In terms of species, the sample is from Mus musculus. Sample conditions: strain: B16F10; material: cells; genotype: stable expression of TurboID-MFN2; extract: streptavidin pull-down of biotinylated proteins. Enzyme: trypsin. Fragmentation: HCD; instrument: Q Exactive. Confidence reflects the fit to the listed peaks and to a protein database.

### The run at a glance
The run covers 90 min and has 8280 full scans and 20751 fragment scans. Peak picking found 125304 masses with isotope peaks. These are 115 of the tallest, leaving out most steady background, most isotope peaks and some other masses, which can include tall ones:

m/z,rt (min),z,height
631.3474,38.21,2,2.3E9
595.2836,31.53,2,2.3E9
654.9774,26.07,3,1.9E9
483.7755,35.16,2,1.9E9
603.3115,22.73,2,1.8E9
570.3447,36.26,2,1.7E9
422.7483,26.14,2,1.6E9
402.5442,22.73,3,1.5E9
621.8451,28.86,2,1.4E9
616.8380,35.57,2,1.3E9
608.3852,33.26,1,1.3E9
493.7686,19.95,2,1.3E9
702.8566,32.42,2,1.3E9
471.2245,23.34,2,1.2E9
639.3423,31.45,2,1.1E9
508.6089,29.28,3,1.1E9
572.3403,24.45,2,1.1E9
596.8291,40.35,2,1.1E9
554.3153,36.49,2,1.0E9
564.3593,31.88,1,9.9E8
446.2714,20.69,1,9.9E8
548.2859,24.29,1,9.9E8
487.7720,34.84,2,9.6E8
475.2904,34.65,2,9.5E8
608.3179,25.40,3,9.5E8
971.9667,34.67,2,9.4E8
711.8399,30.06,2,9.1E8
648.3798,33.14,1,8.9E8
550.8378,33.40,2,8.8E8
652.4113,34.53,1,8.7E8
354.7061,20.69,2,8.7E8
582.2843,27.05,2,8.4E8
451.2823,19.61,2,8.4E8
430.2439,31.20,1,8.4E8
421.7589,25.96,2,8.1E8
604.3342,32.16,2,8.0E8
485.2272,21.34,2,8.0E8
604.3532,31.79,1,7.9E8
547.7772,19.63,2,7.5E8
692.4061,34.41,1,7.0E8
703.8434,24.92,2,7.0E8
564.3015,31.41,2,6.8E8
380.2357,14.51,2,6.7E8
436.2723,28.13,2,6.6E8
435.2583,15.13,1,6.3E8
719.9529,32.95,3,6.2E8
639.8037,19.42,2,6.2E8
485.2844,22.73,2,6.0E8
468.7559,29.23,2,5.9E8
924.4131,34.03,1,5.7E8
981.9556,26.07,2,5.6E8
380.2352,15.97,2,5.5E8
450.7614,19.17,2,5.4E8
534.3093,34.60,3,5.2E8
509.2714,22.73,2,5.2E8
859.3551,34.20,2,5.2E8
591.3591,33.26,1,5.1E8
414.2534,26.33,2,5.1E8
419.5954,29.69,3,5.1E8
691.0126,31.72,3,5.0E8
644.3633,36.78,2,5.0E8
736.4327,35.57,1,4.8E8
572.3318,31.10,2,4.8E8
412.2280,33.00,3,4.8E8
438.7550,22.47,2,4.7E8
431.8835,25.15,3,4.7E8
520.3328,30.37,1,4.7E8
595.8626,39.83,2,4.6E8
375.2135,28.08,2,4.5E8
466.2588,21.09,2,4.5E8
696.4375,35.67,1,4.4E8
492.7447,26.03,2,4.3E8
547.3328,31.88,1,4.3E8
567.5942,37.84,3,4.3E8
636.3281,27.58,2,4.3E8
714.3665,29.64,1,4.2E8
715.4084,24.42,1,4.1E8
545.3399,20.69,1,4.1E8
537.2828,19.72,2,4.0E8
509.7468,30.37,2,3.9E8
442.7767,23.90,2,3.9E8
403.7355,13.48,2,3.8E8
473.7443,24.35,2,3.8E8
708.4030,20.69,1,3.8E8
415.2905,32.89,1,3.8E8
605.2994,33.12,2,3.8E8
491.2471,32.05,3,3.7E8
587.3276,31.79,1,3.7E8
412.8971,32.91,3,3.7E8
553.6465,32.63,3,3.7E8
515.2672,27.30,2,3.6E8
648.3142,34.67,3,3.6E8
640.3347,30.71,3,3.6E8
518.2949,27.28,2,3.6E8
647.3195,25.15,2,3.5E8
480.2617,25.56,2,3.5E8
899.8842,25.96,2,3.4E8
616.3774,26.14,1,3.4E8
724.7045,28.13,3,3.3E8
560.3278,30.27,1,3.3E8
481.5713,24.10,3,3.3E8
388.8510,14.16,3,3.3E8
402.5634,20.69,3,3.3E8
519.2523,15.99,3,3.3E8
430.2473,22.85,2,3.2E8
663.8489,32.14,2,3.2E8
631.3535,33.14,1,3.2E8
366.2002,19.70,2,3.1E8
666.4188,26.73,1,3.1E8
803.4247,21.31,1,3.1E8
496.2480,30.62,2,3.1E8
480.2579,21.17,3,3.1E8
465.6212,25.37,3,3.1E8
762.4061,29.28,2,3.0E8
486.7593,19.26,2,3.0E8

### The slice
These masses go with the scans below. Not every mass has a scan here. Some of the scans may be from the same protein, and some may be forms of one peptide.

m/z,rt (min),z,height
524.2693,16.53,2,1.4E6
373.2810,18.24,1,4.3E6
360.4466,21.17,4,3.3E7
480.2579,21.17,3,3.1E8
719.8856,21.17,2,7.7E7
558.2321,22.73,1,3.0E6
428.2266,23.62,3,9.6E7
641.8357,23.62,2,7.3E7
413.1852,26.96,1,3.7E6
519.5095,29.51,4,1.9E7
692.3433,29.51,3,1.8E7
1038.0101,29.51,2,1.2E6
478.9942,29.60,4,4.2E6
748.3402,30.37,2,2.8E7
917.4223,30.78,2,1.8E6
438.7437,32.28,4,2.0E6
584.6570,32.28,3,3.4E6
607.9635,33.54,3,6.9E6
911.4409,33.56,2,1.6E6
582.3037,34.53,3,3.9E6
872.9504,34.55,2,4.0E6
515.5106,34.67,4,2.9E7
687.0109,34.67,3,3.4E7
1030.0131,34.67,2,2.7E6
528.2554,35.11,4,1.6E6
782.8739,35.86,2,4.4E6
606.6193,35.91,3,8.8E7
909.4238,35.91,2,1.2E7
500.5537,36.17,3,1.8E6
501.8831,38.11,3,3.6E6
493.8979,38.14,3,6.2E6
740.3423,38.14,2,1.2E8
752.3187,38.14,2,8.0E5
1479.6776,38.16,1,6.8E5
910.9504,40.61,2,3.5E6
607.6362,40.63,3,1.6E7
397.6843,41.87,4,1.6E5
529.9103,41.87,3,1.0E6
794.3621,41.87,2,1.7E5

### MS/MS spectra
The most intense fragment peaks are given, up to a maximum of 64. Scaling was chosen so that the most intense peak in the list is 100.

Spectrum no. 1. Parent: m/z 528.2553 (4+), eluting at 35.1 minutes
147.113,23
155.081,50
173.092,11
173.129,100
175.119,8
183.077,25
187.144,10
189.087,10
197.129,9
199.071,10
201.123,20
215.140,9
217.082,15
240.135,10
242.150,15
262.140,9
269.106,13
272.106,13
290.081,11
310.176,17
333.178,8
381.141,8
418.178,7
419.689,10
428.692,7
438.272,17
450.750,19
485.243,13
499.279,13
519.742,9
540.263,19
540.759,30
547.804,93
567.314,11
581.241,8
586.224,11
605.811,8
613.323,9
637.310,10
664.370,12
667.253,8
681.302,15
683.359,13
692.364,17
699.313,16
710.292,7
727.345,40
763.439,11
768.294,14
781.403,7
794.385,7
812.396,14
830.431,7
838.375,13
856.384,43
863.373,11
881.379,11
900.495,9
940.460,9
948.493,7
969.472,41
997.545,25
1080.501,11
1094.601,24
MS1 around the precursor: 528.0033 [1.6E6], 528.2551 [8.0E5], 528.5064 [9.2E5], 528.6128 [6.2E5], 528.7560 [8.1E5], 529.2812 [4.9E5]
Ion assignments:
- y1+ +K, 147.113
- y2+ +Y, 310.176
- y3+ +K, 438.272
- y4+ +E, 567.314
- y5+ +C(cam), 727.345
- y6+ +E, 856.384
- y6++, 428.692
- y7+ +L, 969.472
- y7++, 485.243
- y9++ +LQ, 605.811
- y12++ +HTL, 781.403
- y6-H2O+, 838.375
- y6-H2O++, 419.689
- y8-NH3+, 1080.501
- y8-H2O++, 540.263
- y8-NH3++, 540.759
- b2-H2O+, 183.077
- b6-H2O+, 667.253
- b7-H2O+, 768.294
- b8-H2O+, 881.379
- a2+, 173.092
- internal C(cam)EK, 418.178
- internal C(cam)EKY, 581.241
Matches:
#1 EASEMHTLLQLEC(cam)EKYK as its M+1 isotope, probability 99%

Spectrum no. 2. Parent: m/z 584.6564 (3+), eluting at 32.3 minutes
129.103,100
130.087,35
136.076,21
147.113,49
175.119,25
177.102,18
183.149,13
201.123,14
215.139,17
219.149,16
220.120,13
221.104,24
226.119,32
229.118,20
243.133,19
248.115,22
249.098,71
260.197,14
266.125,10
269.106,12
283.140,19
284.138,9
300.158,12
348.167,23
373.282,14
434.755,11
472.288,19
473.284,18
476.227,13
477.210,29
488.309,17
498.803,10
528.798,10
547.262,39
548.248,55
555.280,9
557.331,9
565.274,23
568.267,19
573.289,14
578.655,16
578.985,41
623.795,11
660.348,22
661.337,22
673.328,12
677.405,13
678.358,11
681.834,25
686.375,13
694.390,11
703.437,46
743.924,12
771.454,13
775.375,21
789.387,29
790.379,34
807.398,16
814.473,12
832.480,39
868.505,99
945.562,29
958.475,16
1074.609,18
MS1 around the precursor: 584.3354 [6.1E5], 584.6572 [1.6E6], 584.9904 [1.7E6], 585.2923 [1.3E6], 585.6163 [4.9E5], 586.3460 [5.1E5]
Ion assignments:
- y1+ +K, 147.113
- y2+ +L, 260.197
- y3+ +L, 373.282
- y4+ +D, 488.309
- y6+ +SK, 703.437
- y7+ +E, 832.480
- y8+ +L, 945.562
- y8++, 473.284
- y9+ +E, 1074.609
- y12++ +EAI, 694.390
- y13++ +V, 743.924
- b2+ +QH, 266.125
- b5+ +VEA, 565.274
- b5++, 283.140
- b6+ +I, 678.358
- b7+ +E, 807.398
- y1-H2O+, 129.103
- y1-NH3+, 130.087
- y7-H2O+, 814.473
- y9-H2O++, 528.798
- b2-H2O+, 248.115
- b2-NH3+, 249.098
- b3-NH3+, 348.167
- b4-H2O+, 476.227
- b4-NH3+, 477.210
- b5-H2O+, 547.262
- b5-NH3+, 548.248
- b6-H2O+, 660.348
- b6-NH3+, 661.337
- b7-H2O+, 789.387
- b7-NH3+, 790.379
- b12-NH3++, 681.834
- precursor-H2O+++, 578.655
- precursor-NH3+++, 578.985
- internal VE-CO, 201.123
- internal IE-CO, 215.139
- internal VE, 229.118
- internal IE, 243.133
- internal VEA, 300.158
Matches:
#1 QHVEAIELESKDLLK, probability 99%

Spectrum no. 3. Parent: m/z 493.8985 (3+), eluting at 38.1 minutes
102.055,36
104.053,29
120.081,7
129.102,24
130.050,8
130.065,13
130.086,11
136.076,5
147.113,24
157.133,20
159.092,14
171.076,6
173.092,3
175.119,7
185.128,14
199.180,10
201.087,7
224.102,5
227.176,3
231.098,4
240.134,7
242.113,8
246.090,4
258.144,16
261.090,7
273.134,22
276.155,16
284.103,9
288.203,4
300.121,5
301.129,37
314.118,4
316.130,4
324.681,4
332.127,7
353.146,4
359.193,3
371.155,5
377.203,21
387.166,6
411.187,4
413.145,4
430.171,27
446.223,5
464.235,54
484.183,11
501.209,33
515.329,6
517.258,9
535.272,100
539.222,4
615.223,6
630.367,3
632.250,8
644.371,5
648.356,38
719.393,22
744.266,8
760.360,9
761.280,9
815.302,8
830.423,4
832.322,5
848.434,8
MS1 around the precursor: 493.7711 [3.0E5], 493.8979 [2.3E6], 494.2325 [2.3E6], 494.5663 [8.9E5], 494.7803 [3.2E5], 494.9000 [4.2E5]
Ion assignments:
- y1+ +K, 147.113
- y2+ +E, 276.155
- y3+ +T, 377.203
- y4+ +S, 464.235
- y5+ +A, 535.272
- y6+ +L, 648.356
- y6++, 324.681
- y7+ +A, 719.393
- y8+ +E, 848.434
- b2+ +NW, 301.129
- b3+ +E, 430.171
- b4+ +A, 501.209
- b5+ +M, 632.250
- b7+ +EA, 832.322
- y1-H2O+, 129.102
- y1-NH3+, 130.086
- y2-H2O+, 258.144
- y3-H2O+, 359.193
- y4-H2O+, 446.223
- y5-H2O+, 517.258
- y8-H2O+, 830.423
- b2-NH3+, 284.103
- b3-NH3+, 413.145
- b4-NH3+, 484.183
- b5-NH3+, 615.223
- b6-NH3+, 744.266
- b7-NH3+, 815.302
- a2+, 273.134
- internal AL-CO, 157.133
- internal EA-CO, 173.092
- internal AL, 185.128
- internal EA, 201.087
- internal TE, 231.098
- internal ME, 261.090
- internal EAM-H2O, 314.118
- internal WE, 316.130
- internal EAM, 332.127
- internal WEA, 387.166
- Imm-E, 102.055
- Imm-M, 104.053
- Imm-W, 159.092
Matches:
#1 NWEAMEALASTEK, probability 99%

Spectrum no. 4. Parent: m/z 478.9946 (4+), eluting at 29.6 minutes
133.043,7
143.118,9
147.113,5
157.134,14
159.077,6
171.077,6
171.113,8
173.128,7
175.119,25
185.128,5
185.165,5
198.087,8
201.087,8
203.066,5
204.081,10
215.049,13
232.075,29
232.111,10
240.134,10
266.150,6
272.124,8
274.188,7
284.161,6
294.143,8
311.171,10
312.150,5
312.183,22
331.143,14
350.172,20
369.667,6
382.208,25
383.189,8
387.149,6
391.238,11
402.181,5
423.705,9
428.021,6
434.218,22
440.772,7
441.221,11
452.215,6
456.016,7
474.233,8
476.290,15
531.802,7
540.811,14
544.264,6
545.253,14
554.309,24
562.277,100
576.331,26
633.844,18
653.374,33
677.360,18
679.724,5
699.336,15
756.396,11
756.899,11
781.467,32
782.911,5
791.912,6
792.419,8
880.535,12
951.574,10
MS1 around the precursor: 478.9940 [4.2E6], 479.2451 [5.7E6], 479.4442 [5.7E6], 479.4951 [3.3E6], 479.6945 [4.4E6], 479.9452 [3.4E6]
Ion assignments:
- y1+ +R, 175.119
- y3+ +EH, 441.221
- y4+ +L, 554.309
- y5+ +V, 653.374
- y6+ +K, 781.467
- y6++, 391.238
- y7+ +V, 880.535
- y7++, 440.772
- y8+ +A, 951.574
- y8++, 476.290
- y9++ +E, 540.811
- y10++ +A, 576.331
- y11++ +D, 633.844
- y12++ +S, 677.360
- y14++ +GT, 756.396
- y15++ +A, 791.912
- b2+ +AC(cam), 232.075
- b3+ +V, 331.143
- b4+ +A, 402.181
- y9-H2O++, 531.802
- y15-H2O++, 782.911
- a2+, 204.081
- internal VA-CO, 143.118
- internal GT, 159.077
- internal VA, 171.113
- internal AE, 201.087
- internal SD, 203.066
- internal AEA, 272.124
- internal DAEA, 387.149
- Imm-C(cam), 133.043
- y14++ isotope, 756.899
- y15++ isotope, 792.419
Matches:
#1 AC(cam)VAGTSDAEAVKVLEHR, probability 99%

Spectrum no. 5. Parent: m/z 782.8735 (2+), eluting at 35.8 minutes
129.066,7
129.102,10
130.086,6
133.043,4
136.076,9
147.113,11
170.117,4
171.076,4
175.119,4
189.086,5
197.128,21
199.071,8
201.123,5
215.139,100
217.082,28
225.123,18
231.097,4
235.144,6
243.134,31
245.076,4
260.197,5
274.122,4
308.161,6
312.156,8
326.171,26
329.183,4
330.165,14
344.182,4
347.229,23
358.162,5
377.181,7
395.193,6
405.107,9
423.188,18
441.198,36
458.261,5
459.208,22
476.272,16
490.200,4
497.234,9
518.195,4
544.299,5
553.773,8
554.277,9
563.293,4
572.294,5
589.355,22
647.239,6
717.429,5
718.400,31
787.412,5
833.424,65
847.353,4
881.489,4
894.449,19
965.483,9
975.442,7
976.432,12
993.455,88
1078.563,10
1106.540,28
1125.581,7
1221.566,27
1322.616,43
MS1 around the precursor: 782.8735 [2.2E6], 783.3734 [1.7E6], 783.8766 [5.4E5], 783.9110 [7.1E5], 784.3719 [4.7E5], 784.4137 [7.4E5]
Ion assignments:
- y1+ +K, 147.113
- y2+ +L, 260.197
- y3+ +S, 347.229
- y4+ +E, 476.272
- y5+ +L, 589.355
- y6+ +E, 718.400
- y7+ +N(deam), 833.424
- y8+ +C(cam), 993.455
- y8++, 497.234
- y9+ +L, 1106.540
- y9++, 553.773
- y10+ +D, 1221.566
- y11+ +T, 1322.616
- b2+ +EI, 243.134
- b3+ +T, 344.182
- b4+ +D, 459.208
- b5+ +L, 572.294
- b7+ +C(cam)N(deam), 847.353
- y1-H2O+, 129.102
- y1-NH3+, 130.086
- y4-H2O+, 458.261
- y8-H2O+, 975.442
- y8-NH3+, 976.432
- b2-H2O+, 225.123
- b3-H2O+, 326.171
- b4-H2O+, 441.198
- b5-H2O+, 554.277
- a2+, 215.139
- a5+, 544.299
- internal TD-CO, 189.086
- internal TD-H2O, 199.071
- internal SL, 201.123
- internal TD, 217.082
- internal N(deam)E, 245.076
- internal LC(cam), 274.122
- internal ITD-H2O, 312.156
- internal ITD, 330.165
- internal N(deam)EL, 358.162
- internal C(cam)N(deam)E, 405.107
- internal TDLC(cam), 490.200
- internal LC(cam)N(deam)E, 518.195
- Imm-C(cam), 133.043
Matches:
#1 EITDLC(cam)N(deam)ELESLK, probability 99%

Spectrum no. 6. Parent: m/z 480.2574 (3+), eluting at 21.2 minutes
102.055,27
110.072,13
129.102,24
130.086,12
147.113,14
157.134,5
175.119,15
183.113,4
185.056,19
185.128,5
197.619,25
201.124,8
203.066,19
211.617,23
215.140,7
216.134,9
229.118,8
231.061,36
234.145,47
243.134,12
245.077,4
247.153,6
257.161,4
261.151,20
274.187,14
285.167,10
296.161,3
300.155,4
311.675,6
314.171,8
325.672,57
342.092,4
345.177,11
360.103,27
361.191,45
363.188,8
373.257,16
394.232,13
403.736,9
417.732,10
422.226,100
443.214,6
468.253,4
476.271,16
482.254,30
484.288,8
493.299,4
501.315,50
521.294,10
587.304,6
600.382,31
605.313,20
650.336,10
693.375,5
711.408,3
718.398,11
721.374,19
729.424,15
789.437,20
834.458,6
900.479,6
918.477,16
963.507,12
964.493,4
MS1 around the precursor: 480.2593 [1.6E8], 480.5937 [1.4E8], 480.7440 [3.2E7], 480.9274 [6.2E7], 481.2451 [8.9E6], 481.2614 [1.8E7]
Ion assignments:
- y1+ +K, 147.113
- y2+ +S, 234.145
- y3+ +E, 363.188
- y4+ +L, 476.271
- y5+ +E, 605.313
- y6+ +I, 718.398
- y7+ +A, 789.437
- y8+ +E, 918.477
- b2+ +RQ, 285.167
- b3+ +H, 422.226
- b3++, 211.617
- b4+ +V, 521.294
- b4++, 261.151
- b5+ +E, 650.336
- b5++, 325.672
- b6+ +A, 721.374
- b6++, 361.191
- b7+ +I, 834.458
- b7++, 417.732
- b8+ +E, 963.507
- b8++, 482.254
- y1-H2O+, 129.102
- y1-NH3+, 130.086
- y2-H2O+, 216.134
- y3-H2O+, 345.177
- y5-H2O+, 587.304
- a3+, 394.232
- a4+, 493.299
- a6+, 693.375
- internal AI-CO, 157.134
- internal AI, 185.128
- internal VE-CO, 201.124
- internal IE-CO, 215.140
- internal VE, 229.118
- internal IE, 243.134
- internal EAI-H2O, 296.161
- internal VEA, 300.155
- internal EAI, 314.171
- internal EAIE, 443.214
- Imm-E, 102.055
- Imm-H, 110.072
Matches:
#1 RQHVEAIELESK, probability 90%
Probably mixed in: DDEVQVVR (2+, m/z 480.24): y1+ 175.119, b2+ 231.061, y2+ 274.187, b3+ 360.103, y3+ 373.257, y4+ 501.315, y5+ 600.382, y6+ 729.424

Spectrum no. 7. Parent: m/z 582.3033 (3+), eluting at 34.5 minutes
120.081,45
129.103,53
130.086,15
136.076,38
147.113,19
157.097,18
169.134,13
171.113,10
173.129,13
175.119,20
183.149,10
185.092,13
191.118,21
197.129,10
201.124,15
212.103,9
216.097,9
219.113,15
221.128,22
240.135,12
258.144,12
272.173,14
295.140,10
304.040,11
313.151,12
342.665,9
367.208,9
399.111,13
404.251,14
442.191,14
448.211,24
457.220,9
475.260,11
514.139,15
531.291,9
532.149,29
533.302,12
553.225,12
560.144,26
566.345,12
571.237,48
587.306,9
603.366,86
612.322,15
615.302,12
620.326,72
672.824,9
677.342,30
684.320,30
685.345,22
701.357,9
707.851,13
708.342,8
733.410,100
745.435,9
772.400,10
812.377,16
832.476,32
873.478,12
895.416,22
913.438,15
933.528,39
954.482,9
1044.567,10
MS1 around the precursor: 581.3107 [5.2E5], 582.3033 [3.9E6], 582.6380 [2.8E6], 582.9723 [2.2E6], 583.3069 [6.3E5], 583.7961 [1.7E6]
Ion assignments:
- y1+ +K, 147.113
- y3+ +KE, 404.251
- y5+ +SE, 620.326
- y6+ +I, 733.410
- y6++, 367.208
- y7+ +V, 832.476
- y8+ +T, 933.528
- y9++ +Q, 531.291
- b2+ +PS, 185.092
- b3+ +Q, 313.151
- b4+ +E, 442.191
- b5+ +E, 571.237
- b6+ +L, 684.320
- b7+ +Q, 812.377
- y1-H2O+, 129.103
- y1-NH3+, 130.086
- y2-H2O+, 258.144
- y9-NH3+, 1044.567
- y13-NH3++, 772.400
- b3-H2O+, 295.140
- b5-H2O+, 553.225
- b8-H2O+, 895.416
- a2+, 157.097
- internal TV-CO, 173.129
- internal TV, 201.124
- internal SQ, 216.097
Matches:
#1 PSQEELQTVISEKEK, probability 99%

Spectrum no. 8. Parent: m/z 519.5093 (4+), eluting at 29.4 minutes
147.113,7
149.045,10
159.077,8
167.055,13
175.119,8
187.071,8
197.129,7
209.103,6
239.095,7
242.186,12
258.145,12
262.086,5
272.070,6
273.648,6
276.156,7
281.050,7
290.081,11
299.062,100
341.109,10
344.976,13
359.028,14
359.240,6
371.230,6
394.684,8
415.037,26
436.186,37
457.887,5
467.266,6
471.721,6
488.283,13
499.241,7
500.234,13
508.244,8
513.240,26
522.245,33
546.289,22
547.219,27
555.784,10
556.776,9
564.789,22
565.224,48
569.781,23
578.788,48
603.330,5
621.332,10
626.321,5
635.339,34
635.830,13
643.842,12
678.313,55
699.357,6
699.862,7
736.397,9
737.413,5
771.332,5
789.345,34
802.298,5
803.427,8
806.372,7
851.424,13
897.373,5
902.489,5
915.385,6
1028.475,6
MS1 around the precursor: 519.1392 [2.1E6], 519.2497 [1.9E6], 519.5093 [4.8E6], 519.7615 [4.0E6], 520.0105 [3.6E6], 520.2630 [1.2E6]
Ion assignments:
- y1+ +K, 147.113
- y2+ +E, 276.156
- y3+ +C(cam), 436.186
- y4+ +E, 565.224
- y5+ +L, 678.313
- y6+ +Q, 806.372
- y10++, 635.830
- b2+ +LK, 242.186
- b3+ +E, 371.230
- b8++, 471.721
- b9++ +T, 522.245
- b10++ +L, 578.788
- b12++ +LQ, 699.357
- y2-H2O+, 258.145
- y4-H2O+, 547.219
- y6-NH3+, 789.345
- b9-H2O++, 513.240
- b10-H2O++, 569.781
- b11-H2O++, 626.321
- internal AS, 159.077
- internal EC(cam)-CO, 262.086
- internal EC(cam)-H2O, 272.070
- internal EC(cam), 290.081
- b12++ isotope, 699.862
Matches:
#1 LKEASEM(ox)HTLLQLEC(cam)EK, probability 99%
Probably mixed in: ADDTFEALR (2+, m/z 519.25): y1+ 175.119, b2+ 187.071, y3+ 359.240, y4+ 488.283, y6+ 736.397, y7+ 851.424

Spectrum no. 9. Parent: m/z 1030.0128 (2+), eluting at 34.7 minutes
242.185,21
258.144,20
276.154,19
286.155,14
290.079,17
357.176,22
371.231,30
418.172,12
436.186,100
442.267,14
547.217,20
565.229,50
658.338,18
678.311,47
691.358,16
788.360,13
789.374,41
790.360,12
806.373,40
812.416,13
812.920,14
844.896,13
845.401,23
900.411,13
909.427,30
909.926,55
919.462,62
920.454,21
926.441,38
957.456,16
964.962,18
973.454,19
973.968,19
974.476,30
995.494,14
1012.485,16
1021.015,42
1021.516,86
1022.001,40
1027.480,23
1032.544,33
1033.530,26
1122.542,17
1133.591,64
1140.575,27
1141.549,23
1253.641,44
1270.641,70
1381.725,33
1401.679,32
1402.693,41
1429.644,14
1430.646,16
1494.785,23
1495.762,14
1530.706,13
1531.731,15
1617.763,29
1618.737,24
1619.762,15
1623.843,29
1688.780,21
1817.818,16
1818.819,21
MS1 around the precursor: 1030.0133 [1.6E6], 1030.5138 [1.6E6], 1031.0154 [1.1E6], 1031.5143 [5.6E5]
Relative to scan 8, the neutral mass is about 16.00 Da lighter. Recurring here: scan 8's b2+, b3+, y2+, y3+, y4+, y5+ and y6+. Shifted by that mass, divided by the ion's charge: scan 8's b12++ to 691.358.
Ion assignments:
- y2+ +EK, 276.154
- y3+ +C(cam), 436.186
- y4+ +E, 565.229
- y5+ +L, 678.311
- y6+ +Q, 806.373
- y7+ +L, 919.462
- y8+ +L, 1032.544
- y9+ +T, 1133.591
- y10+ +H, 1270.641
- y11+ +M, 1401.679
- y12+ +E, 1530.706
- y13+ +S, 1617.763
- y14+ +A, 1688.780
- y14++, 844.896
- y15+ +E, 1817.818
- y15++, 909.427
- y16++ +K, 973.454
- b2+ +LK, 242.185
- b3+ +E, 371.231
- b4+ +A, 442.267
- b6+ +SE, 658.338
- b7+ +M, 789.374
- b8+ +H, 926.441
- b9+ +T, 1027.480
- b10+ +L, 1140.575
- b11+ +L, 1253.641
- b12+ +Q, 1381.725
- b12++, 691.358
- b13+ +L, 1494.785
- b14+ +E, 1623.843
- b14++, 812.416
- y2-H2O+, 258.144
- y3-H2O+, 418.172
- y4-H2O+, 547.217
- y6-H2O+, 788.360
- y15-H2O++, 900.411
- y16-NH3++, 964.962
- b10-H2O+, 1122.542
- precursor-H2O++, 1021.015
- precursor-NH3++, 1021.516
- internal EC(cam), 290.079
- b14++ isotope, 812.920
- y14++ isotope, 845.401
- y15++ isotope, 909.926
- y11+ isotope, 1402.693
- y15+ isotope, 1818.819
Matches:
#1 LKEASEMHTLLQLEC(cam)EK, probability 99%

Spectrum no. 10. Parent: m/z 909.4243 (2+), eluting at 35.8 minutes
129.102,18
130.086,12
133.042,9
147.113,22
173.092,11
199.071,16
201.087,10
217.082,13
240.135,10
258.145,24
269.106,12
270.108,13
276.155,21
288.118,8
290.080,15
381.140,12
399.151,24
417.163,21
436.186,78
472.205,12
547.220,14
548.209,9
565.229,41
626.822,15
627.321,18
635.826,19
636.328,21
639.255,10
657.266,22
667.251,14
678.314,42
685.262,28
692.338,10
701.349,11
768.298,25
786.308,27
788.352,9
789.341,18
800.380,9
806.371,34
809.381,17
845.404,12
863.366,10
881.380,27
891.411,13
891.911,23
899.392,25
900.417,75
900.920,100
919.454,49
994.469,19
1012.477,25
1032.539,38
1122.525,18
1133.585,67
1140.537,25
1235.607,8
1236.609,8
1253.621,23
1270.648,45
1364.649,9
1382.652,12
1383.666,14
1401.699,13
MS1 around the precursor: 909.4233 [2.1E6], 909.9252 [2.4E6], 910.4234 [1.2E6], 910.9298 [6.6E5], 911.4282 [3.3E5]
Against scan 9, the neutral mass is about 241.18 Da lighter. Recurring here: that scan's y4+, y5+, y6+, y7+, y8+, y9+, y10+ and y11+. Shifted by that mass: that scan's b4+ to 201.087 (b2+ here), b6+ to 417.163 (b4+ here), b8+ to 685.262 (b6+ here), b9+ to 786.308 (b7+ here), b10+ to 899.392 (b8+ here).
Ion assignments:
- y1+ +K, 147.113
- y2+ +E, 276.155
- y3+ +C(cam), 436.186
- y4+ +E, 565.229
- y5+ +L, 678.314
- y6+ +Q, 806.371
- y7+ +L, 919.454
- y8+ +L, 1032.539
- y9+ +T, 1133.585
- y10+ +H, 1270.648
- y10++, 635.826
- y11+ +M, 1401.699
- y11++, 701.349
- y13++ +SE, 809.381
- b2+ +EA, 201.087
- b3+ +S, 288.118
- b4+ +E, 417.163
- b6+ +MH, 685.262
- b7+ +T, 786.308
- b8+ +L, 899.392
- b9+ +L, 1012.477
- b10+ +Q, 1140.537
- b11+ +L, 1253.621
- b12+ +E, 1382.652
- y1-H2O+, 129.102
- y1-NH3+, 130.086
- y2-H2O+, 258.145
- y4-H2O+, 547.220
- y6-NH3+, 789.341
- y10-H2O++, 626.822
- y11-H2O+, 1383.666
- y11-H2O++, 692.338
- y13-H2O++, 800.380
- b3-H2O+, 270.108
- b4-H2O+, 399.151
- b6-H2O+, 667.251
- b7-H2O+, 768.298
- b8-H2O+, 881.380
- b9-H2O+, 994.469
- b10-H2O+, 1122.525
- b11-H2O+, 1235.607
- b12-H2O+, 1364.649
- a2+, 173.092
- a6+, 657.266
- precursor-H2O++, 900.417
- internal SE-H2O, 199.071
- internal SE, 217.082
- internal MH, 269.106
- internal EC(cam), 290.080
- Imm-C(cam), 133.042
- y10-H2O++ isotope, 627.321
- y10++ isotope, 636.328
- precursor-H2O++ isotope, 900.920
- b11-H2O+ isotope, 1236.609
Matches:
#1 EASEMHTLLQLEC(cam)EK, probability 99%

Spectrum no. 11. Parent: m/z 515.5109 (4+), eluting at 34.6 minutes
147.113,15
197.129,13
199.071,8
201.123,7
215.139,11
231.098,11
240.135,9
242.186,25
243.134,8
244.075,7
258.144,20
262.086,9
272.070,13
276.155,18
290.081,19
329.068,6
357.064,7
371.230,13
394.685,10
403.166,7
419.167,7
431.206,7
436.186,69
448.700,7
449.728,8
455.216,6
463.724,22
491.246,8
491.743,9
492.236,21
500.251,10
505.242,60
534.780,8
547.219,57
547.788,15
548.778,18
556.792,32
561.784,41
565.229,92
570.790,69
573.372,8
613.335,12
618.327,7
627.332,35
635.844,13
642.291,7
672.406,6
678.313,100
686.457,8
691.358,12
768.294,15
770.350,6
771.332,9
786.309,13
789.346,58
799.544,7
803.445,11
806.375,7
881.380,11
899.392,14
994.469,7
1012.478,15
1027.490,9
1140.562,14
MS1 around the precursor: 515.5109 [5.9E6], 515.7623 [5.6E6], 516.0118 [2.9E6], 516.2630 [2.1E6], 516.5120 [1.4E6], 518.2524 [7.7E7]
The same neutral mass as scan 9, in a different charge state and at about the same time. The peaks in common include that scan's b9+, b10+, b12++, y2+, y3+, y4+, y5+ and y6+.
Ion assignments:
- y1+ +K, 147.113
- y2+ +E, 276.155
- y3+ +C(cam), 436.186
- y4+ +E, 565.229
- y5+ +L, 678.313
- y6+ +Q, 806.375
- y15++++, 455.216
- b2+ +LK, 242.186
- b3+ +E, 371.230
- b8++, 463.724
- b9+ +T, 1027.490
- b10+ +L, 1140.562
- b10++, 570.790
- b11++ +L, 627.332
- b12++ +Q, 691.358
- y2-H2O+, 258.144
- y4-H2O+, 547.219
- y6-NH3+, 789.346
- y6-H2O++, 394.685
- b9-H2O++, 505.242
- b10-H2O++, 561.784
- b11-H2O++, 618.327
- internal TL-H2O, 197.129
- internal TL, 215.139
- internal LE, 243.134
- internal EC(cam)-CO, 262.086
- internal EC(cam)-H2O, 272.070
- internal EC(cam), 290.081
- internal LEC(cam), 403.166
Matches:
#1 LKEASEMHTLLQLEC(cam)EK, probability 99%

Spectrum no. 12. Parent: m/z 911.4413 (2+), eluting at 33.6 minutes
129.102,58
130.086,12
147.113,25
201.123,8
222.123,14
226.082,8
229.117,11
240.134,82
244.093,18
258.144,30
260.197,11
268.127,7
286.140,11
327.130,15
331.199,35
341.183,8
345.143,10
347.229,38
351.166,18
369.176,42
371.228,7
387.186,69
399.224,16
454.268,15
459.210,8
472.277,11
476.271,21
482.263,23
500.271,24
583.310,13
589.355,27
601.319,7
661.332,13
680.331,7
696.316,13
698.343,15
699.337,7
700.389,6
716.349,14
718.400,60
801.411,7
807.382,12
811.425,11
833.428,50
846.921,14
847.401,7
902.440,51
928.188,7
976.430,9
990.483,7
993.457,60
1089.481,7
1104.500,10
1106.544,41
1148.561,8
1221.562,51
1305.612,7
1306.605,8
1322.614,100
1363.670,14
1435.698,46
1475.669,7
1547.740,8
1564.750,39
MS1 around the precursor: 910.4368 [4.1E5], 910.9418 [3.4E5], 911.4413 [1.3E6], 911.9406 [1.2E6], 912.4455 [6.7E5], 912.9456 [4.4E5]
Against scan 5, the neutral mass is about 257.14 Da heavier. Shared peaks include that scan's y4+, y5+, y6+, y7+, y8+, y9+, y10+ and y11+. Moved by the same mass: that scan's b2+ to 500.271 (b4+ here), b3+ to 601.319 (b5+ here), b4+ to 716.349 (b6+ here).
Ion assignments:
- y1+ +K, 147.113
- y2+ +L, 260.197
- y3+ +S, 347.229
- y4+ +E, 476.271
- y5+ +L, 589.355
- y6+ +E, 718.400
- y7+ +N(deam), 833.428
- y8+ +C(cam), 993.457
- y9+ +L, 1106.544
- y10+ +D, 1221.562
- y11+ +T, 1322.614
- y12+ +I, 1435.698
- y13+ +E, 1564.750
- y14++ +K, 846.921
- b2+ +EK, 258.144
- b3+ +E, 387.186
- b4+ +I, 500.271
- b5+ +T, 601.319
- b6+ +D, 716.349
- b12+, 1475.669
- y1-H2O+, 129.102
- y1-NH3+, 130.086
- y6-H2O+, 700.389
- y8-NH3+, 976.430
- b2-H2O+, 240.134
- b3-H2O+, 369.176
- b4-H2O+, 482.263
- b5-H2O+, 583.310
- b7-H2O+, 811.425
- a4+, 472.277
- precursor-H2O++, 902.440
- internal SL, 201.123
- internal DL, 229.117
- internal KEI, 371.228
- internal EITD, 459.210
Matches:
#1 EKEITDLC(cam)N(deam)ELESLK, probability 99%

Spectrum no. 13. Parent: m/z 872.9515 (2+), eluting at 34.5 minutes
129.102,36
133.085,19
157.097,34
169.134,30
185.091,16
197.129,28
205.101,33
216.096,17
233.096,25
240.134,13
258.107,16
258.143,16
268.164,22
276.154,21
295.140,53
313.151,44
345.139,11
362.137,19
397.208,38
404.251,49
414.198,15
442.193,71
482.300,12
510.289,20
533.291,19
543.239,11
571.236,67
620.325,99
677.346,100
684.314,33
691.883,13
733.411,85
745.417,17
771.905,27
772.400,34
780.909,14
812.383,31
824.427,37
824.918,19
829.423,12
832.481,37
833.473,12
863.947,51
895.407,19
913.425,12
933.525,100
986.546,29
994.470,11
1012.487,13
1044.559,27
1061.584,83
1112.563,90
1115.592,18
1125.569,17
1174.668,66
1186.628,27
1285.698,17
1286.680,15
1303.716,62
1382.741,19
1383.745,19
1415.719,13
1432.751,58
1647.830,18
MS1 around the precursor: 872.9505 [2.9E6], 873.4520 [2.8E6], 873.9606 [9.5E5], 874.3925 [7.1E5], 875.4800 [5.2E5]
The same neutral mass as scan 7, in a different charge state and at about the same time. Recurring here: scan 7's b5+, b6+, b7+, y3+, y5+, y6+, y7+ and y8+.
Ion assignments:
- y2+ +EK, 276.154
- y3+ +K, 404.251
- y4+ +E, 533.291
- y5+ +S, 620.325
- y6+ +I, 733.411
- y7+ +V, 832.481
- y8+ +T, 933.525
- y9+ +Q, 1061.584
- y10+ +L, 1174.668
- y11+ +E, 1303.716
- y12+ +E, 1432.751
- y13++ +Q, 780.909
- y14+ +S, 1647.830
- y14++, 824.427
- b2+ +PS, 185.091
- b3+ +Q, 313.151
- b4+ +E, 442.193
- b5+ +E, 571.236
- b6+ +L, 684.314
- b7+ +Q, 812.383
- b8+ +T, 913.425
- b9+ +V, 1012.487
- b10+ +I, 1125.569
- y1-H2O+, 129.102
- y2-H2O+, 258.143
- y9-NH3+, 1044.559
- y11-H2O+, 1285.698
- y11-NH3+, 1286.680
- y12-NH3+, 1415.719
- y13-H2O++, 771.905
- y13-NH3++, 772.400
- b3-H2O+, 295.140
- b8-H2O+, 895.407
- b9-H2O+, 994.470
- a2+, 157.097
- a4+, 414.198
- a5+, 543.239
- precursor-H2O++, 863.947
- internal SQ, 216.096
- internal QE, 258.107
- internal SQE, 345.139
Matches:
#1 PSQEELQTVISEKEK, probability 99%

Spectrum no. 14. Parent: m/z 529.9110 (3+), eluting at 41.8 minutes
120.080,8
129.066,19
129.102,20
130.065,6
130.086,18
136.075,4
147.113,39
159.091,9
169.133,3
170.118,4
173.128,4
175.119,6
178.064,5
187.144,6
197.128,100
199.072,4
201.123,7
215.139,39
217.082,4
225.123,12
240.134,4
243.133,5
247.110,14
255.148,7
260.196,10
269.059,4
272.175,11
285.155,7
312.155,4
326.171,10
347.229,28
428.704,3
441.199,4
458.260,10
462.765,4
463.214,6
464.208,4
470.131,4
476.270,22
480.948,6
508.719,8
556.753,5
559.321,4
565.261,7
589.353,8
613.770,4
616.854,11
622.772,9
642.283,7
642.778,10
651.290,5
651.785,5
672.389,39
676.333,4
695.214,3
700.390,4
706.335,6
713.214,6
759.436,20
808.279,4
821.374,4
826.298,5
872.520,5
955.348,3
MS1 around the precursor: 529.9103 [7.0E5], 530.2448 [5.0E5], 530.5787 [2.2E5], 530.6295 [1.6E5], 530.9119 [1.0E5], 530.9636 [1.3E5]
Against scan 5, the neutral mass is about 22.98 Da heavier. Recurring here: scan 5's b2+, y1+, y2+, y3+, y4+ and y5+. Shifted by that mass, divided by the ion's charge: scan 5's y8++ to 508.719, y9++ to 565.261.
Ion assignments:
- y1+ +K, 147.113
- y2+ +L, 260.196
- y3+ +S, 347.229
- y4+ +E, 476.270
- y5+ +L, 589.353
- y7++ +NE(al), 428.704
- y8++ +C(cam), 508.719
- y9++ +L, 565.261
- y10++ +D, 622.772
- b2+ +EI, 243.133
- y1-H2O+, 129.102
- y1-NH3+, 130.086
- y4-H2O+, 458.260
- y9-NH3++, 556.753
- y10-H2O++, 613.770
- b2-H2O+, 225.123
- b3-H2O+, 326.171
- b4-H2O+, 441.199
- a2+, 215.139
Matches:
#1 EITDLC(cam)NELESLK + an aluminium ion in place of three protons (+23.958 Da) (site open), probability 90%

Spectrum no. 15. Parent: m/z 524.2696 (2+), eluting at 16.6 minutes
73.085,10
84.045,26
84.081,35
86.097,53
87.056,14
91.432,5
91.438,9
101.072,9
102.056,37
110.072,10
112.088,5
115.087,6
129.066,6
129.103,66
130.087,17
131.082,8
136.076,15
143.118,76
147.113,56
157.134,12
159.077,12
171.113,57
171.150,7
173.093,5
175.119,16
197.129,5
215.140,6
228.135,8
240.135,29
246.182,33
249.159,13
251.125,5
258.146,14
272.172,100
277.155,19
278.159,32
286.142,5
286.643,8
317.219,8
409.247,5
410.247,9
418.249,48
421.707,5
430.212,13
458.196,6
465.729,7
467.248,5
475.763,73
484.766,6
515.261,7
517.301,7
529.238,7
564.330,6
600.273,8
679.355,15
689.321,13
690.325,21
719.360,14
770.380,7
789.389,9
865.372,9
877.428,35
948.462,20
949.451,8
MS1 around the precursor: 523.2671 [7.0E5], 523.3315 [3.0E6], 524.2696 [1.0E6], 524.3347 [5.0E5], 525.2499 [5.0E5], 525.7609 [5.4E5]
Ion assignments:
- y1+ +K, 147.113
- y2+ +V, 246.182
- y3+ +A, 317.219
- y5+ +AE, 517.301
- y7+ +SD, 719.360
- y9+ +GT, 877.428
- y10+ +A, 948.462
- b2+ +VA, 171.113
- b3+ +G, 228.135
- y1-H2O+, 129.103
- y1-NH3+, 130.087
- y9-H2O++, 430.212
- y10-H2O++, 465.729
- a2+, 143.118
- precursor-H2O++, 515.261
- Imm-E-H2O, 84.045
- Imm-K-NH3, 84.081
- Imm-E, 102.056
Matches:
#1 VAGTSDAEAVK, probability 99%

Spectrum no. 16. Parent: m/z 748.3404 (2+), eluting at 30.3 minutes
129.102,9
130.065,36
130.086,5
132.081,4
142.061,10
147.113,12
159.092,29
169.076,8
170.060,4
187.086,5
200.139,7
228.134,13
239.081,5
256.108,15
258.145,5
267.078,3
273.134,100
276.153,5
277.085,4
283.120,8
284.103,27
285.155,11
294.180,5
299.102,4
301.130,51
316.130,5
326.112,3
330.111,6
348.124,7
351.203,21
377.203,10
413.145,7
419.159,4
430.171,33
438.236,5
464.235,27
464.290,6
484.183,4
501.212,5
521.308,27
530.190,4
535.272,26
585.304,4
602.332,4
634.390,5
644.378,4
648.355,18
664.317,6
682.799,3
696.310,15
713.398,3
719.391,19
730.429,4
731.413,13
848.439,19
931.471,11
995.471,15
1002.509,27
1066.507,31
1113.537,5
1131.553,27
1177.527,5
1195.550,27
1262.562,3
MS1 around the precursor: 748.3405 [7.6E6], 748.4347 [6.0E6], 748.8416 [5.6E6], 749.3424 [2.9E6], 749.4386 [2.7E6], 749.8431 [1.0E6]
Compared with scan 3, the neutral mass is about 15.99 Da heavier. Shared peaks include that scan's y1+, y2+, y3+, y4+, y5+, y6+, y7+ and y8+.
Ion assignments:
- y1+ +K, 147.113
- y2+ +E, 276.153
- y3+ +T, 377.203
- y4+ +S, 464.235
- y5+ +A, 535.272
- y6+ +L, 648.355
- y7+ +A, 719.391
- y8+ +E, 848.439
- y9+ +M(ox), 995.471
- y10+ +A, 1066.507
- y11+ +E, 1195.550
- b2+ +NW, 301.130
- b3+ +E, 430.171
- b4+ +A, 501.212
- y1-H2O+, 129.102
- y1-NH3+, 130.086
- y2-H2O+, 258.145
- y9-CH4SO+, 931.471
- y10-CH4SO+, 1002.509
- y11-CH4SO+, 1131.553
- y12-NH3++, 682.799
- b2-H2O+, 283.120
- b2-NH3+, 284.103
- b3-NH3+, 413.145
- b4-NH3+, 484.183
- a2+, 273.134
- internal M(ox)E, 277.085
- internal WE, 316.130
- internal EAM(ox)-H2O, 330.111
- internal EAM(ox), 348.124
- internal AM(ox)EA, 419.159
- Imm-W, 159.092
Matches:
#1 NWEAM(ox)EALASTEK, probability 99%

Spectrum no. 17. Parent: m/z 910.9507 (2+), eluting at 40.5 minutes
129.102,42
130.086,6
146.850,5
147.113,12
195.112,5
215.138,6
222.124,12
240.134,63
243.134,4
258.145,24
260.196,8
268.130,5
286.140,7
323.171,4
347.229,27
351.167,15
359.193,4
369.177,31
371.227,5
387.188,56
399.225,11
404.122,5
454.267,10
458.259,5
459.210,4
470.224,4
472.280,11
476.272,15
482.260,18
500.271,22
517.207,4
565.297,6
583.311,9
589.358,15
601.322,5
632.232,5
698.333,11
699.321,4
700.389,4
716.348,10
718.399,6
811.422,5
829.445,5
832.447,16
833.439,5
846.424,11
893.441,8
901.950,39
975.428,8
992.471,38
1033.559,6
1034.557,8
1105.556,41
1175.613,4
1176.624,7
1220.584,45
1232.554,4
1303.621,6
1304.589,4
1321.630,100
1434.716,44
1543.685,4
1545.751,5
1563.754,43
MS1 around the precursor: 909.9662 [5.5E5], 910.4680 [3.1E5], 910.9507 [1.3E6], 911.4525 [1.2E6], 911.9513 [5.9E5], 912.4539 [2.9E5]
Compared with scan 12, this peptide measures about 0.98 Da lighter. Recurring here: that scan's b5+, b6+, y1+, y2+, y3+, y4+, y5+ and y6+. Shifted by that mass: that scan's y7+ to 832.447, y8+ to 992.471, y9+ to 1105.556, y10+ to 1220.584, y11+ to 1321.630.
Ion assignments:
- y1+ +K, 147.113
- y2+ +L, 260.196
- y3+ +S, 347.229
- y4+ +E, 476.272
- y5+ +L, 589.358
- y6+ +E, 718.399
- y7+ +N, 832.447
- y8+ +C(cam), 992.471
- y9+ +L, 1105.556
- y10+ +D, 1220.584
- y11+ +T, 1321.630
- y12+ +I, 1434.716
- y13+ +E, 1563.754
- y14++ +K, 846.424
- b2+ +EK, 258.145
- b3+ +E, 387.188
- b4+ +I, 500.271
- b5+ +T, 601.322
- b6+ +D, 716.348
- b10+, 1232.554
- y1-H2O+, 129.102
- y1-NH3+, 130.086
- y4-H2O+, 458.259
- y6-H2O+, 700.389
- y11-H2O+, 1303.621
- y13-H2O+, 1545.751
- b2-H2O+, 240.134
- b3-H2O+, 369.177
- b4-H2O+, 482.260
- b5-H2O+, 583.311
- b6-H2O+, 698.333
- b6-NH3+, 699.321
- b7-H2O+, 811.422
- b13-H2O+, 1543.685
- a3+, 359.193
- a4+, 472.280
- precursor-H2O++, 901.950
- internal IT, 215.138
- internal EI, 243.134
- internal KEI, 371.227
- internal C(cam)NE, 404.122
- internal EITD, 459.210
- internal LC(cam)NE, 517.207
Matches:
#1 EKEITDLC(cam)NELESLK, probability 99%

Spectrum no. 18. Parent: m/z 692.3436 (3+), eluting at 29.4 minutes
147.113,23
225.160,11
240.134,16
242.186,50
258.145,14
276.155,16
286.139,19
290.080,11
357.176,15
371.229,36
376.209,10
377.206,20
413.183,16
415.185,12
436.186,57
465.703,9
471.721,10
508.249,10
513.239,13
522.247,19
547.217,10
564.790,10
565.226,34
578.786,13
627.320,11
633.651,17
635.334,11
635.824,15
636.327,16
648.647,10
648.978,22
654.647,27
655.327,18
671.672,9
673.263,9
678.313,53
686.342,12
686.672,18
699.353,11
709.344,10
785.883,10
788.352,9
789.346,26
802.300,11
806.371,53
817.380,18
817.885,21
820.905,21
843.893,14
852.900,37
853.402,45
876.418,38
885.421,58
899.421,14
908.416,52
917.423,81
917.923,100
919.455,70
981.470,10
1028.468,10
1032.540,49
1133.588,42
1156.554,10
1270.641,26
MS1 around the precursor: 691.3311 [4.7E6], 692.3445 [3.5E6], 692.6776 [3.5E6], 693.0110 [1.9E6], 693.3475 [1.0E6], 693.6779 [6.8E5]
The same neutral mass as scan 8, in a different charge state and at about the same time. Recurring here: scan 8's b12++, y1+, y2+, y3+, y4+, y5+, y6+ and y10++.
Ion assignments:
- y1+ +K, 147.113
- y2+ +E, 276.155
- y3+ +C(cam), 436.186
- y4+ +E, 565.226
- y5+ +L, 678.313
- y6+ +Q, 806.371
- y7+ +L, 919.455
- y8+ +L, 1032.540
- y9+ +T, 1133.588
- y10+ +H, 1270.641
- y10++, 635.824
- y11++ +M(ox), 709.344
- y13++ +SE, 817.380
- y14++ +A, 852.900
- y15++ +E, 917.423
- y16++ +K, 981.470
- y16+++, 654.647
- b2+ +LK, 242.186
- b3+ +E, 371.229
- b8++, 471.721
- b9++ +T, 522.247
- b10++ +L, 578.786
- b11++ +L, 635.334
- b12++ +Q, 699.353
- y2-H2O+, 258.145
- y4-H2O+, 547.217
- y6-NH3+, 789.346
- y14-CH4SO++, 820.905
- y14-H2O++, 843.893
- y15-CH4SO++, 885.421
- y15-H2O++, 908.416
- b2-NH3+, 225.160
- b7-NH3+, 788.352
- b9-H2O++, 513.239
- precursor-H2O+++, 686.342
- precursor-NH3+++, 686.672
- internal EC(cam), 290.080
- y10++ isotope, 636.327
- y13++ isotope, 817.885
- y14++ isotope, 853.402
- y15++ isotope, 917.923
Matches:
#1 LKEASEM(ox)HTLLQLEC(cam)EK, probability 99%

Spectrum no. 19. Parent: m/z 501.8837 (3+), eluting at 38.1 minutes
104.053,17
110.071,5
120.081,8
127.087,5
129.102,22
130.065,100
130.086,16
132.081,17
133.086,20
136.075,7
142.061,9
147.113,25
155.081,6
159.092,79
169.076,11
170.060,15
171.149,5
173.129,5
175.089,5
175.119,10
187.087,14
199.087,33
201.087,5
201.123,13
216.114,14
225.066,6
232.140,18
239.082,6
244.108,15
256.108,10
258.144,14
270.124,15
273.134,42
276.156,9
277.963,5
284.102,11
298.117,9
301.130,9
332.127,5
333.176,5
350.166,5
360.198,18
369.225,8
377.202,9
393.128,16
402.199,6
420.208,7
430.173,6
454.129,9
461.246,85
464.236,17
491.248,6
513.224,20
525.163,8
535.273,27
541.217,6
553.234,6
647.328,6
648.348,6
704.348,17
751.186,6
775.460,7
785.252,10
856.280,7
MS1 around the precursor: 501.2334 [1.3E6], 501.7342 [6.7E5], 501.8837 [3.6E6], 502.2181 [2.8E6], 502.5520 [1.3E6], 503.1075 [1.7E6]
Against scan 3, the neutral mass is about 23.96 Da heavier. Recurring here: scan 3's b2+, y1+, y2+, y3+, y4+, y5+ and y6+. Moved by the same mass: that scan's b3+ to 454.129, b4+ to 525.163, b7+ to 856.280.
Ion assignments:
- y1+ +K, 147.113
- y2+ +E, 276.156
- y3+ +T, 377.202
- y4+ +S, 464.236
- y5+ +A, 535.273
- y6+ +L, 648.348
- y7++ +A, 360.198
- b2+ +NW, 301.130
- b3+ +E(al), 454.129
- b4+ +A, 525.163
- b6+ +ME, 785.252
- b7+ +A, 856.280
- y1-H2O+, 129.102
- y1-NH3+, 130.086
- y2-H2O+, 258.144
- b2-NH3+, 284.102
- a2+, 273.134
- internal AME, 332.127
- Imm-M, 104.053
- Imm-W, 159.092
Matches:
#1 NWEAMEALASTEK plus an aluminium ion in place of three protons (+23.958 Da), site not determined, probability 90%

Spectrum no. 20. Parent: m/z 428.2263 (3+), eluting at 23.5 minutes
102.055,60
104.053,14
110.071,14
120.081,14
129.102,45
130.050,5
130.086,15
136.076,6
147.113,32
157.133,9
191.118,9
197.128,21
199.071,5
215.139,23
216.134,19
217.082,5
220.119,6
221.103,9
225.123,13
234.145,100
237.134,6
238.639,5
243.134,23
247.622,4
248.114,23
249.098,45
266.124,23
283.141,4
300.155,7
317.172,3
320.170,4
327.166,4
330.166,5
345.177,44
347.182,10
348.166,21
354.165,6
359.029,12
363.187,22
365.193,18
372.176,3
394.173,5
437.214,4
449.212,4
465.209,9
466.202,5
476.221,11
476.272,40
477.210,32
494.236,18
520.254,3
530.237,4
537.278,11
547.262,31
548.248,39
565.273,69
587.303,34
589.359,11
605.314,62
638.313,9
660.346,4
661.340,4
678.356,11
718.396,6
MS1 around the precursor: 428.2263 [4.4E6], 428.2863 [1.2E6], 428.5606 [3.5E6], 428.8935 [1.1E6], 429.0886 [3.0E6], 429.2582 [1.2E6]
Compared with scan 6, the neutral mass is about 156.09 Da lighter. The peaks in common include scan 6's y1+, y2+, y3+, y4+, y5+ and y6+. Moved by the same mass, divided by the ion's charge: that scan's b3+ to 266.124 (b2+ here), b4+ to 365.193 (b3+ here), b5+ to 494.236 (b4+ here), b5++ to 247.622 (b4++ here), b6+ to 565.273 (b5+ here).
Ion assignments:
- y1+ +K, 147.113
- y2+ +S, 234.145
- y3+ +E, 363.187
- y4+ +L, 476.272
- y4++, 238.639
- y5+ +E, 605.314
- y6+ +I, 718.396
- b2+ +QH, 266.124
- b3+ +V, 365.193
- b4+ +E, 494.236
- b4++, 247.622
- b5+ +A, 565.273
- b5++, 283.141
- b6+ +I, 678.356
- y1-H2O+, 129.102
- y1-NH3+, 130.086
- y2-H2O+, 216.134
- y3-H2O+, 345.177
- y5-H2O+, 587.303
- b2-H2O+, 248.114
- b2-NH3+, 249.098
- b3-H2O+, 347.182
- b3-NH3+, 348.166
- b4-H2O+, 476.221
- b4-NH3+, 477.210
- b5-H2O+, 547.262
- b5-NH3+, 548.248
- b6-H2O+, 660.346
- a5+, 537.278
- internal ES-H2O, 199.071
- internal IE-CO, 215.139
- internal ES, 217.082
- internal IE-H2O, 225.123
- internal HV, 237.134
- internal IE, 243.134
- internal VEA, 300.155
- internal LES, 330.166
- internal ELE-H2O, 354.165
- internal ELE, 372.176
- internal HVEA, 437.214
- Imm-E, 102.055
- Imm-H, 110.071
Matches:
#1 QHVEAIELESK, probability 99%

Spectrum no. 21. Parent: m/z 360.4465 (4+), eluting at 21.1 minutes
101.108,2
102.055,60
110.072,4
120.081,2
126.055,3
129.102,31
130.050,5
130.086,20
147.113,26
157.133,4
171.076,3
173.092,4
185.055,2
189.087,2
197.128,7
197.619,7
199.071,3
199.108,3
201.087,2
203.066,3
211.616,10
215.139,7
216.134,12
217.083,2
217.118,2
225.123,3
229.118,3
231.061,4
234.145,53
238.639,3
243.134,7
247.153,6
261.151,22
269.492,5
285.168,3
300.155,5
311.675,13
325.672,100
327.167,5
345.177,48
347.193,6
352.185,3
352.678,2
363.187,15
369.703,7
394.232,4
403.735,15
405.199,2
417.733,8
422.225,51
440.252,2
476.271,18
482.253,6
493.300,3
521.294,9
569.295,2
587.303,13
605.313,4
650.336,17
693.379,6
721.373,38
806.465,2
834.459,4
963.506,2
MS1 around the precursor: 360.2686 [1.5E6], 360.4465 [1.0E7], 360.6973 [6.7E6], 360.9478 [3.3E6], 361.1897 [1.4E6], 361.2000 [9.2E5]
The same neutral mass as scan 6, in a different charge state and at about the same time. Recurring here: that scan's b7++, b8+, b8++, y1+, y2+, y3+, y4+ and y5+.
Ion assignments:
- y1+ +K, 147.113
- y2+ +S, 234.145
- y3+ +E, 363.187
- y4+ +L, 476.271
- y4++, 238.639
- y5+ +E, 605.313
- b2+ +RQ, 285.168
- b3+ +H, 422.225
- b3++, 211.616
- b4+ +V, 521.294
- b4++, 261.151
- b5+ +E, 650.336
- b5++, 325.672
- b6+ +A, 721.373
- b7+ +I, 834.459
- b7++, 417.733
- b8+ +E, 963.506
- b8++, 482.253
- y1-H2O+, 129.102
- y1-NH3+, 130.086
- y2-H2O+, 216.134
- y2-NH3+, 217.118
- y3-H2O+, 345.177
- y3-H2O++, 173.092
- y5-H2O+, 587.303
- y10-NH3++, 569.295
- b3-NH3+, 405.199
- b6-H2O++, 352.185
- b6-NH3++, 352.678
- a3+, 394.232
- a4+, 493.300
- a6+, 693.379
- a7+, 806.465
- internal ES-CO, 189.087
- internal ES-H2O, 199.071
- internal EA, 201.087
- internal IE-CO, 215.139
- internal ES, 217.083
- internal IE-H2O, 225.123
- internal VE, 229.118
- internal IE, 243.134
- internal VEA, 300.155
- Imm-K, 101.108
- Imm-E, 102.055
- Imm-H, 110.072
Matches:
#1 RQHVEAIELESK, probability 99%

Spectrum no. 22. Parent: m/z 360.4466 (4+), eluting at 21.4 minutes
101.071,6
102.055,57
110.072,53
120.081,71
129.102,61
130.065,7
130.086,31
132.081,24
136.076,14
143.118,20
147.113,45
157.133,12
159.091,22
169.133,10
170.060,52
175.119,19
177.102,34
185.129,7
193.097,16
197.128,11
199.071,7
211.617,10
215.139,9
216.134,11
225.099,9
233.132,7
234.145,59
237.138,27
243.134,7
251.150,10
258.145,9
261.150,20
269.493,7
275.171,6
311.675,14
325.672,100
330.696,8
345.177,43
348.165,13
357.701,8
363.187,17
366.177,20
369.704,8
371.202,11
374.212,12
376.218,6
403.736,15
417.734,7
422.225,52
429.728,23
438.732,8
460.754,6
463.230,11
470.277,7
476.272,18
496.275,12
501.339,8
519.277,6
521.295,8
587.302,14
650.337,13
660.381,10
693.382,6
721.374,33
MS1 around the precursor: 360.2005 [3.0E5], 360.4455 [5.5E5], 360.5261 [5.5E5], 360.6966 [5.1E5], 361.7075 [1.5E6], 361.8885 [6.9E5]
Same precursor as scan 21 and at about the same time. Shared peaks include that scan's b5+, b5++, b6+, b7++, y1+, y2+, y3+ and y4+.
Ion assignments:
- y1+ +K, 147.113
- y2+ +S, 234.145
- y3+ +E, 363.187
- y4+ +L, 476.272
- b3+ +RQH, 422.225
- b3++, 211.617
- b4+ +V, 521.295
- b4++, 261.150
- b5+ +E, 650.337
- b5++, 325.672
- b6+ +A, 721.374
- b7++ +I, 417.734
- y1-H2O+, 129.102
- y1-NH3+, 130.086
- y2-H2O+, 216.134
- y3-H2O+, 345.177
- y5-H2O+, 587.302
- a6+, 693.382
- internal AI-CO, 157.133
- internal AI, 185.129
- internal IE-CO, 215.139
- internal IE, 243.134
- internal HVE-H2O, 348.165
- internal HVE, 366.177
- Imm-Q, 101.071
- Imm-E, 102.055
- Imm-H, 110.072
Matches:
#1 RQHVEAIELESK, probability 99%

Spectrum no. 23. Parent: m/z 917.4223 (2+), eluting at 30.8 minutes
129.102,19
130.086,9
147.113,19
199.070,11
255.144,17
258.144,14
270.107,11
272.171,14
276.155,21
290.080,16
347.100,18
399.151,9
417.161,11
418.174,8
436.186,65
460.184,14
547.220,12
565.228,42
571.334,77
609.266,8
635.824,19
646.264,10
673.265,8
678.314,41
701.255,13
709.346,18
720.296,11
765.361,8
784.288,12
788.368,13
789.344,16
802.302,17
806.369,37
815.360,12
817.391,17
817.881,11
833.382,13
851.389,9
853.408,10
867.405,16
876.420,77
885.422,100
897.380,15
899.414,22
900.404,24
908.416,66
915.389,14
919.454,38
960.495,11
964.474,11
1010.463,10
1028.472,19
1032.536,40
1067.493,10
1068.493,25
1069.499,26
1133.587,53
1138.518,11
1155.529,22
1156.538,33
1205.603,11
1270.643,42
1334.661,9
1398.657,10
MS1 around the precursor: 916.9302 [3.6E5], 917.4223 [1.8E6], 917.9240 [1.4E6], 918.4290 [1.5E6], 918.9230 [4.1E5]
Against scan 10, the neutral mass is about 16.00 Da heavier. Shared peaks include that scan's y4+, y5+, y6+, y7+, y8+, y9+, y10+ and y10++. Shifted by that mass: that scan's b6+ to 701.255, b7+ to 802.302, b8+ to 915.389, b9+ to 1028.472, b10+ to 1156.538.
Ion assignments:
- y1+ +K, 147.113
- y2+ +E, 276.155
- y3+ +C(cam), 436.186
- y4+ +E, 565.228
- y5+ +L, 678.314
- y6+ +Q, 806.369
- y7+ +L, 919.454
- y8+ +L, 1032.536
- y9+ +T, 1133.587
- y10+ +H, 1270.643
- y10++, 635.824
- y11++ +M(ox), 709.346
- y13++ +SE, 817.391
- b4+, 417.161
- b6+ +M(ox)H, 701.255
- b7+ +T, 802.302
- b8+ +L, 915.389
- b9+ +L, 1028.472
- b10+ +Q, 1156.538
- b12+ +LE, 1398.657
- y1-H2O+, 129.102
- y1-NH3+, 130.086
- y2-H2O+, 258.144
- y3-H2O+, 418.174
- y4-H2O+, 547.220
- y6-H2O+, 788.368
- y6-NH3+, 789.344
- y12-NH3++, 765.361
- b3-H2O+, 270.107
- b4-H2O+, 399.151
- b7-H2O+, 784.288
- b8-CH4SO+, 851.389
- b8-H2O+, 897.380
- b9-CH4SO+, 964.474
- b9-H2O+, 1010.463
- b10-H2O+, 1138.518
- b12-CH4SO+, 1334.661
- a6+, 673.265
- precursor-CH4SO++, 885.422
- precursor-H2O++, 908.416
- internal EC(cam), 290.080
Matches:
#1 EASEM(ox)HTLLQLEC(cam)EK, probability 99%

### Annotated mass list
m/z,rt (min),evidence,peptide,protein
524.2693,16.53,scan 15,VAGTSDAEAVK,Ktn1
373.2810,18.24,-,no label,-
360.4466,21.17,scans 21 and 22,RQHVEAIELESK,Ktn1
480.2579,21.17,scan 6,RQHVEAIELESK,Ktn1
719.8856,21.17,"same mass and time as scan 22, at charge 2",RQHVEAIELESK,Ktn1
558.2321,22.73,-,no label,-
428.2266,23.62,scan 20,QHVEAIELESK,Ktn1
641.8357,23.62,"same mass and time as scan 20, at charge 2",QHVEAIELESK,Ktn1
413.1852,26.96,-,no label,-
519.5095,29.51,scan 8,LKEASEM(ox)HTLLQLEC(cam)EK,Ktn1
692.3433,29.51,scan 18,LKEASEM(ox)HTLLQLEC(cam)EK,Ktn1
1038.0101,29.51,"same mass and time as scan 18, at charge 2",LKEASEM(ox)HTLLQLEC(cam)EK,Ktn1
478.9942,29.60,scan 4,AC(cam)VAGTSDAEAVKVLEHR,Ktn1
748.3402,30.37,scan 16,NWEAM(ox)EALASTEK,Ktn1
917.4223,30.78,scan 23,EASEM(ox)HTLLQLEC(cam)EK,Ktn1
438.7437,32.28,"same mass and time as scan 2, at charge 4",QHVEAIELESKDLLK,Ktn1
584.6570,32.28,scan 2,QHVEAIELESKDLLK,Ktn1
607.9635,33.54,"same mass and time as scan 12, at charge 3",EKEITDLC(cam)N(deam)ELESLK,Ktn1
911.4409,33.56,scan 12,EKEITDLC(cam)N(deam)ELESLK,Ktn1
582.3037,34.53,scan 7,PSQEELQTVISEKEK,Ktn1
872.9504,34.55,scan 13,PSQEELQTVISEKEK,Ktn1
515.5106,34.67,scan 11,LKEASEMHTLLQLEC(cam)EK,Ktn1
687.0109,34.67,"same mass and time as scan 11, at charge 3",LKEASEMHTLLQLEC(cam)EK,Ktn1
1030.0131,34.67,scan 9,LKEASEMHTLLQLEC(cam)EK,Ktn1
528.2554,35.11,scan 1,EASEMHTLLQLEC(cam)EKYK as its M+1 isotope,Ktn1
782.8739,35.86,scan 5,EITDLC(cam)N(deam)ELESLK,Ktn1
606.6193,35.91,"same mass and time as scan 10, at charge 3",EASEMHTLLQLEC(cam)EK,Ktn1
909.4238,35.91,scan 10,EASEMHTLLQLEC(cam)EK,Ktn1
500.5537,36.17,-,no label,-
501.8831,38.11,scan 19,"NWEAMEALASTEK, carrying an aluminium ion in place of three protons (+23.958 Da) at an undetermined site",Ktn1
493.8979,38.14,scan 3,NWEAMEALASTEK,Ktn1
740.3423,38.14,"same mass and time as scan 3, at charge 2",NWEAMEALASTEK,Ktn1
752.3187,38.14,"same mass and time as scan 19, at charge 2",NWEAMEALASTEK + an aluminium ion in place of three protons (+23.958 Da) (site open),Ktn1
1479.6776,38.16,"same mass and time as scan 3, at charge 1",NWEAMEALASTEK,Ktn1
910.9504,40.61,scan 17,EKEITDLC(cam)NELESLK,Ktn1
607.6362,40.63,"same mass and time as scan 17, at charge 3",EKEITDLC(cam)NELESLK,Ktn1
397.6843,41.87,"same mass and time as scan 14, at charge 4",EITDLC(cam)NELESLK with an aluminium ion in place of three protons (+23.958 Da) (unlocalised),Ktn1
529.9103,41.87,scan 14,"EITDLC(cam)NELESLK, carrying an aluminium ion in place of three protons (+23.958 Da) at an undetermined site",Ktn1
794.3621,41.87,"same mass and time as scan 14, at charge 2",EITDLC(cam)NELESLK with an aluminium ion in place of three protons (+23.958 Da); the site is not settled,Ktn1

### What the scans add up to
- Scans 1, 2, 3, 4, 5, 6, 7, 8, 9, 10, 11, 12, 13, 14, 15, 16, 17, 18, 19, 20, 21, 22 and 23: 12 peptides of Kinectin (Ktn1, Q61595). These scans cover residues 968-995, 1012-1024, 1038-1053 and 1080-1116 of its 1327 residues.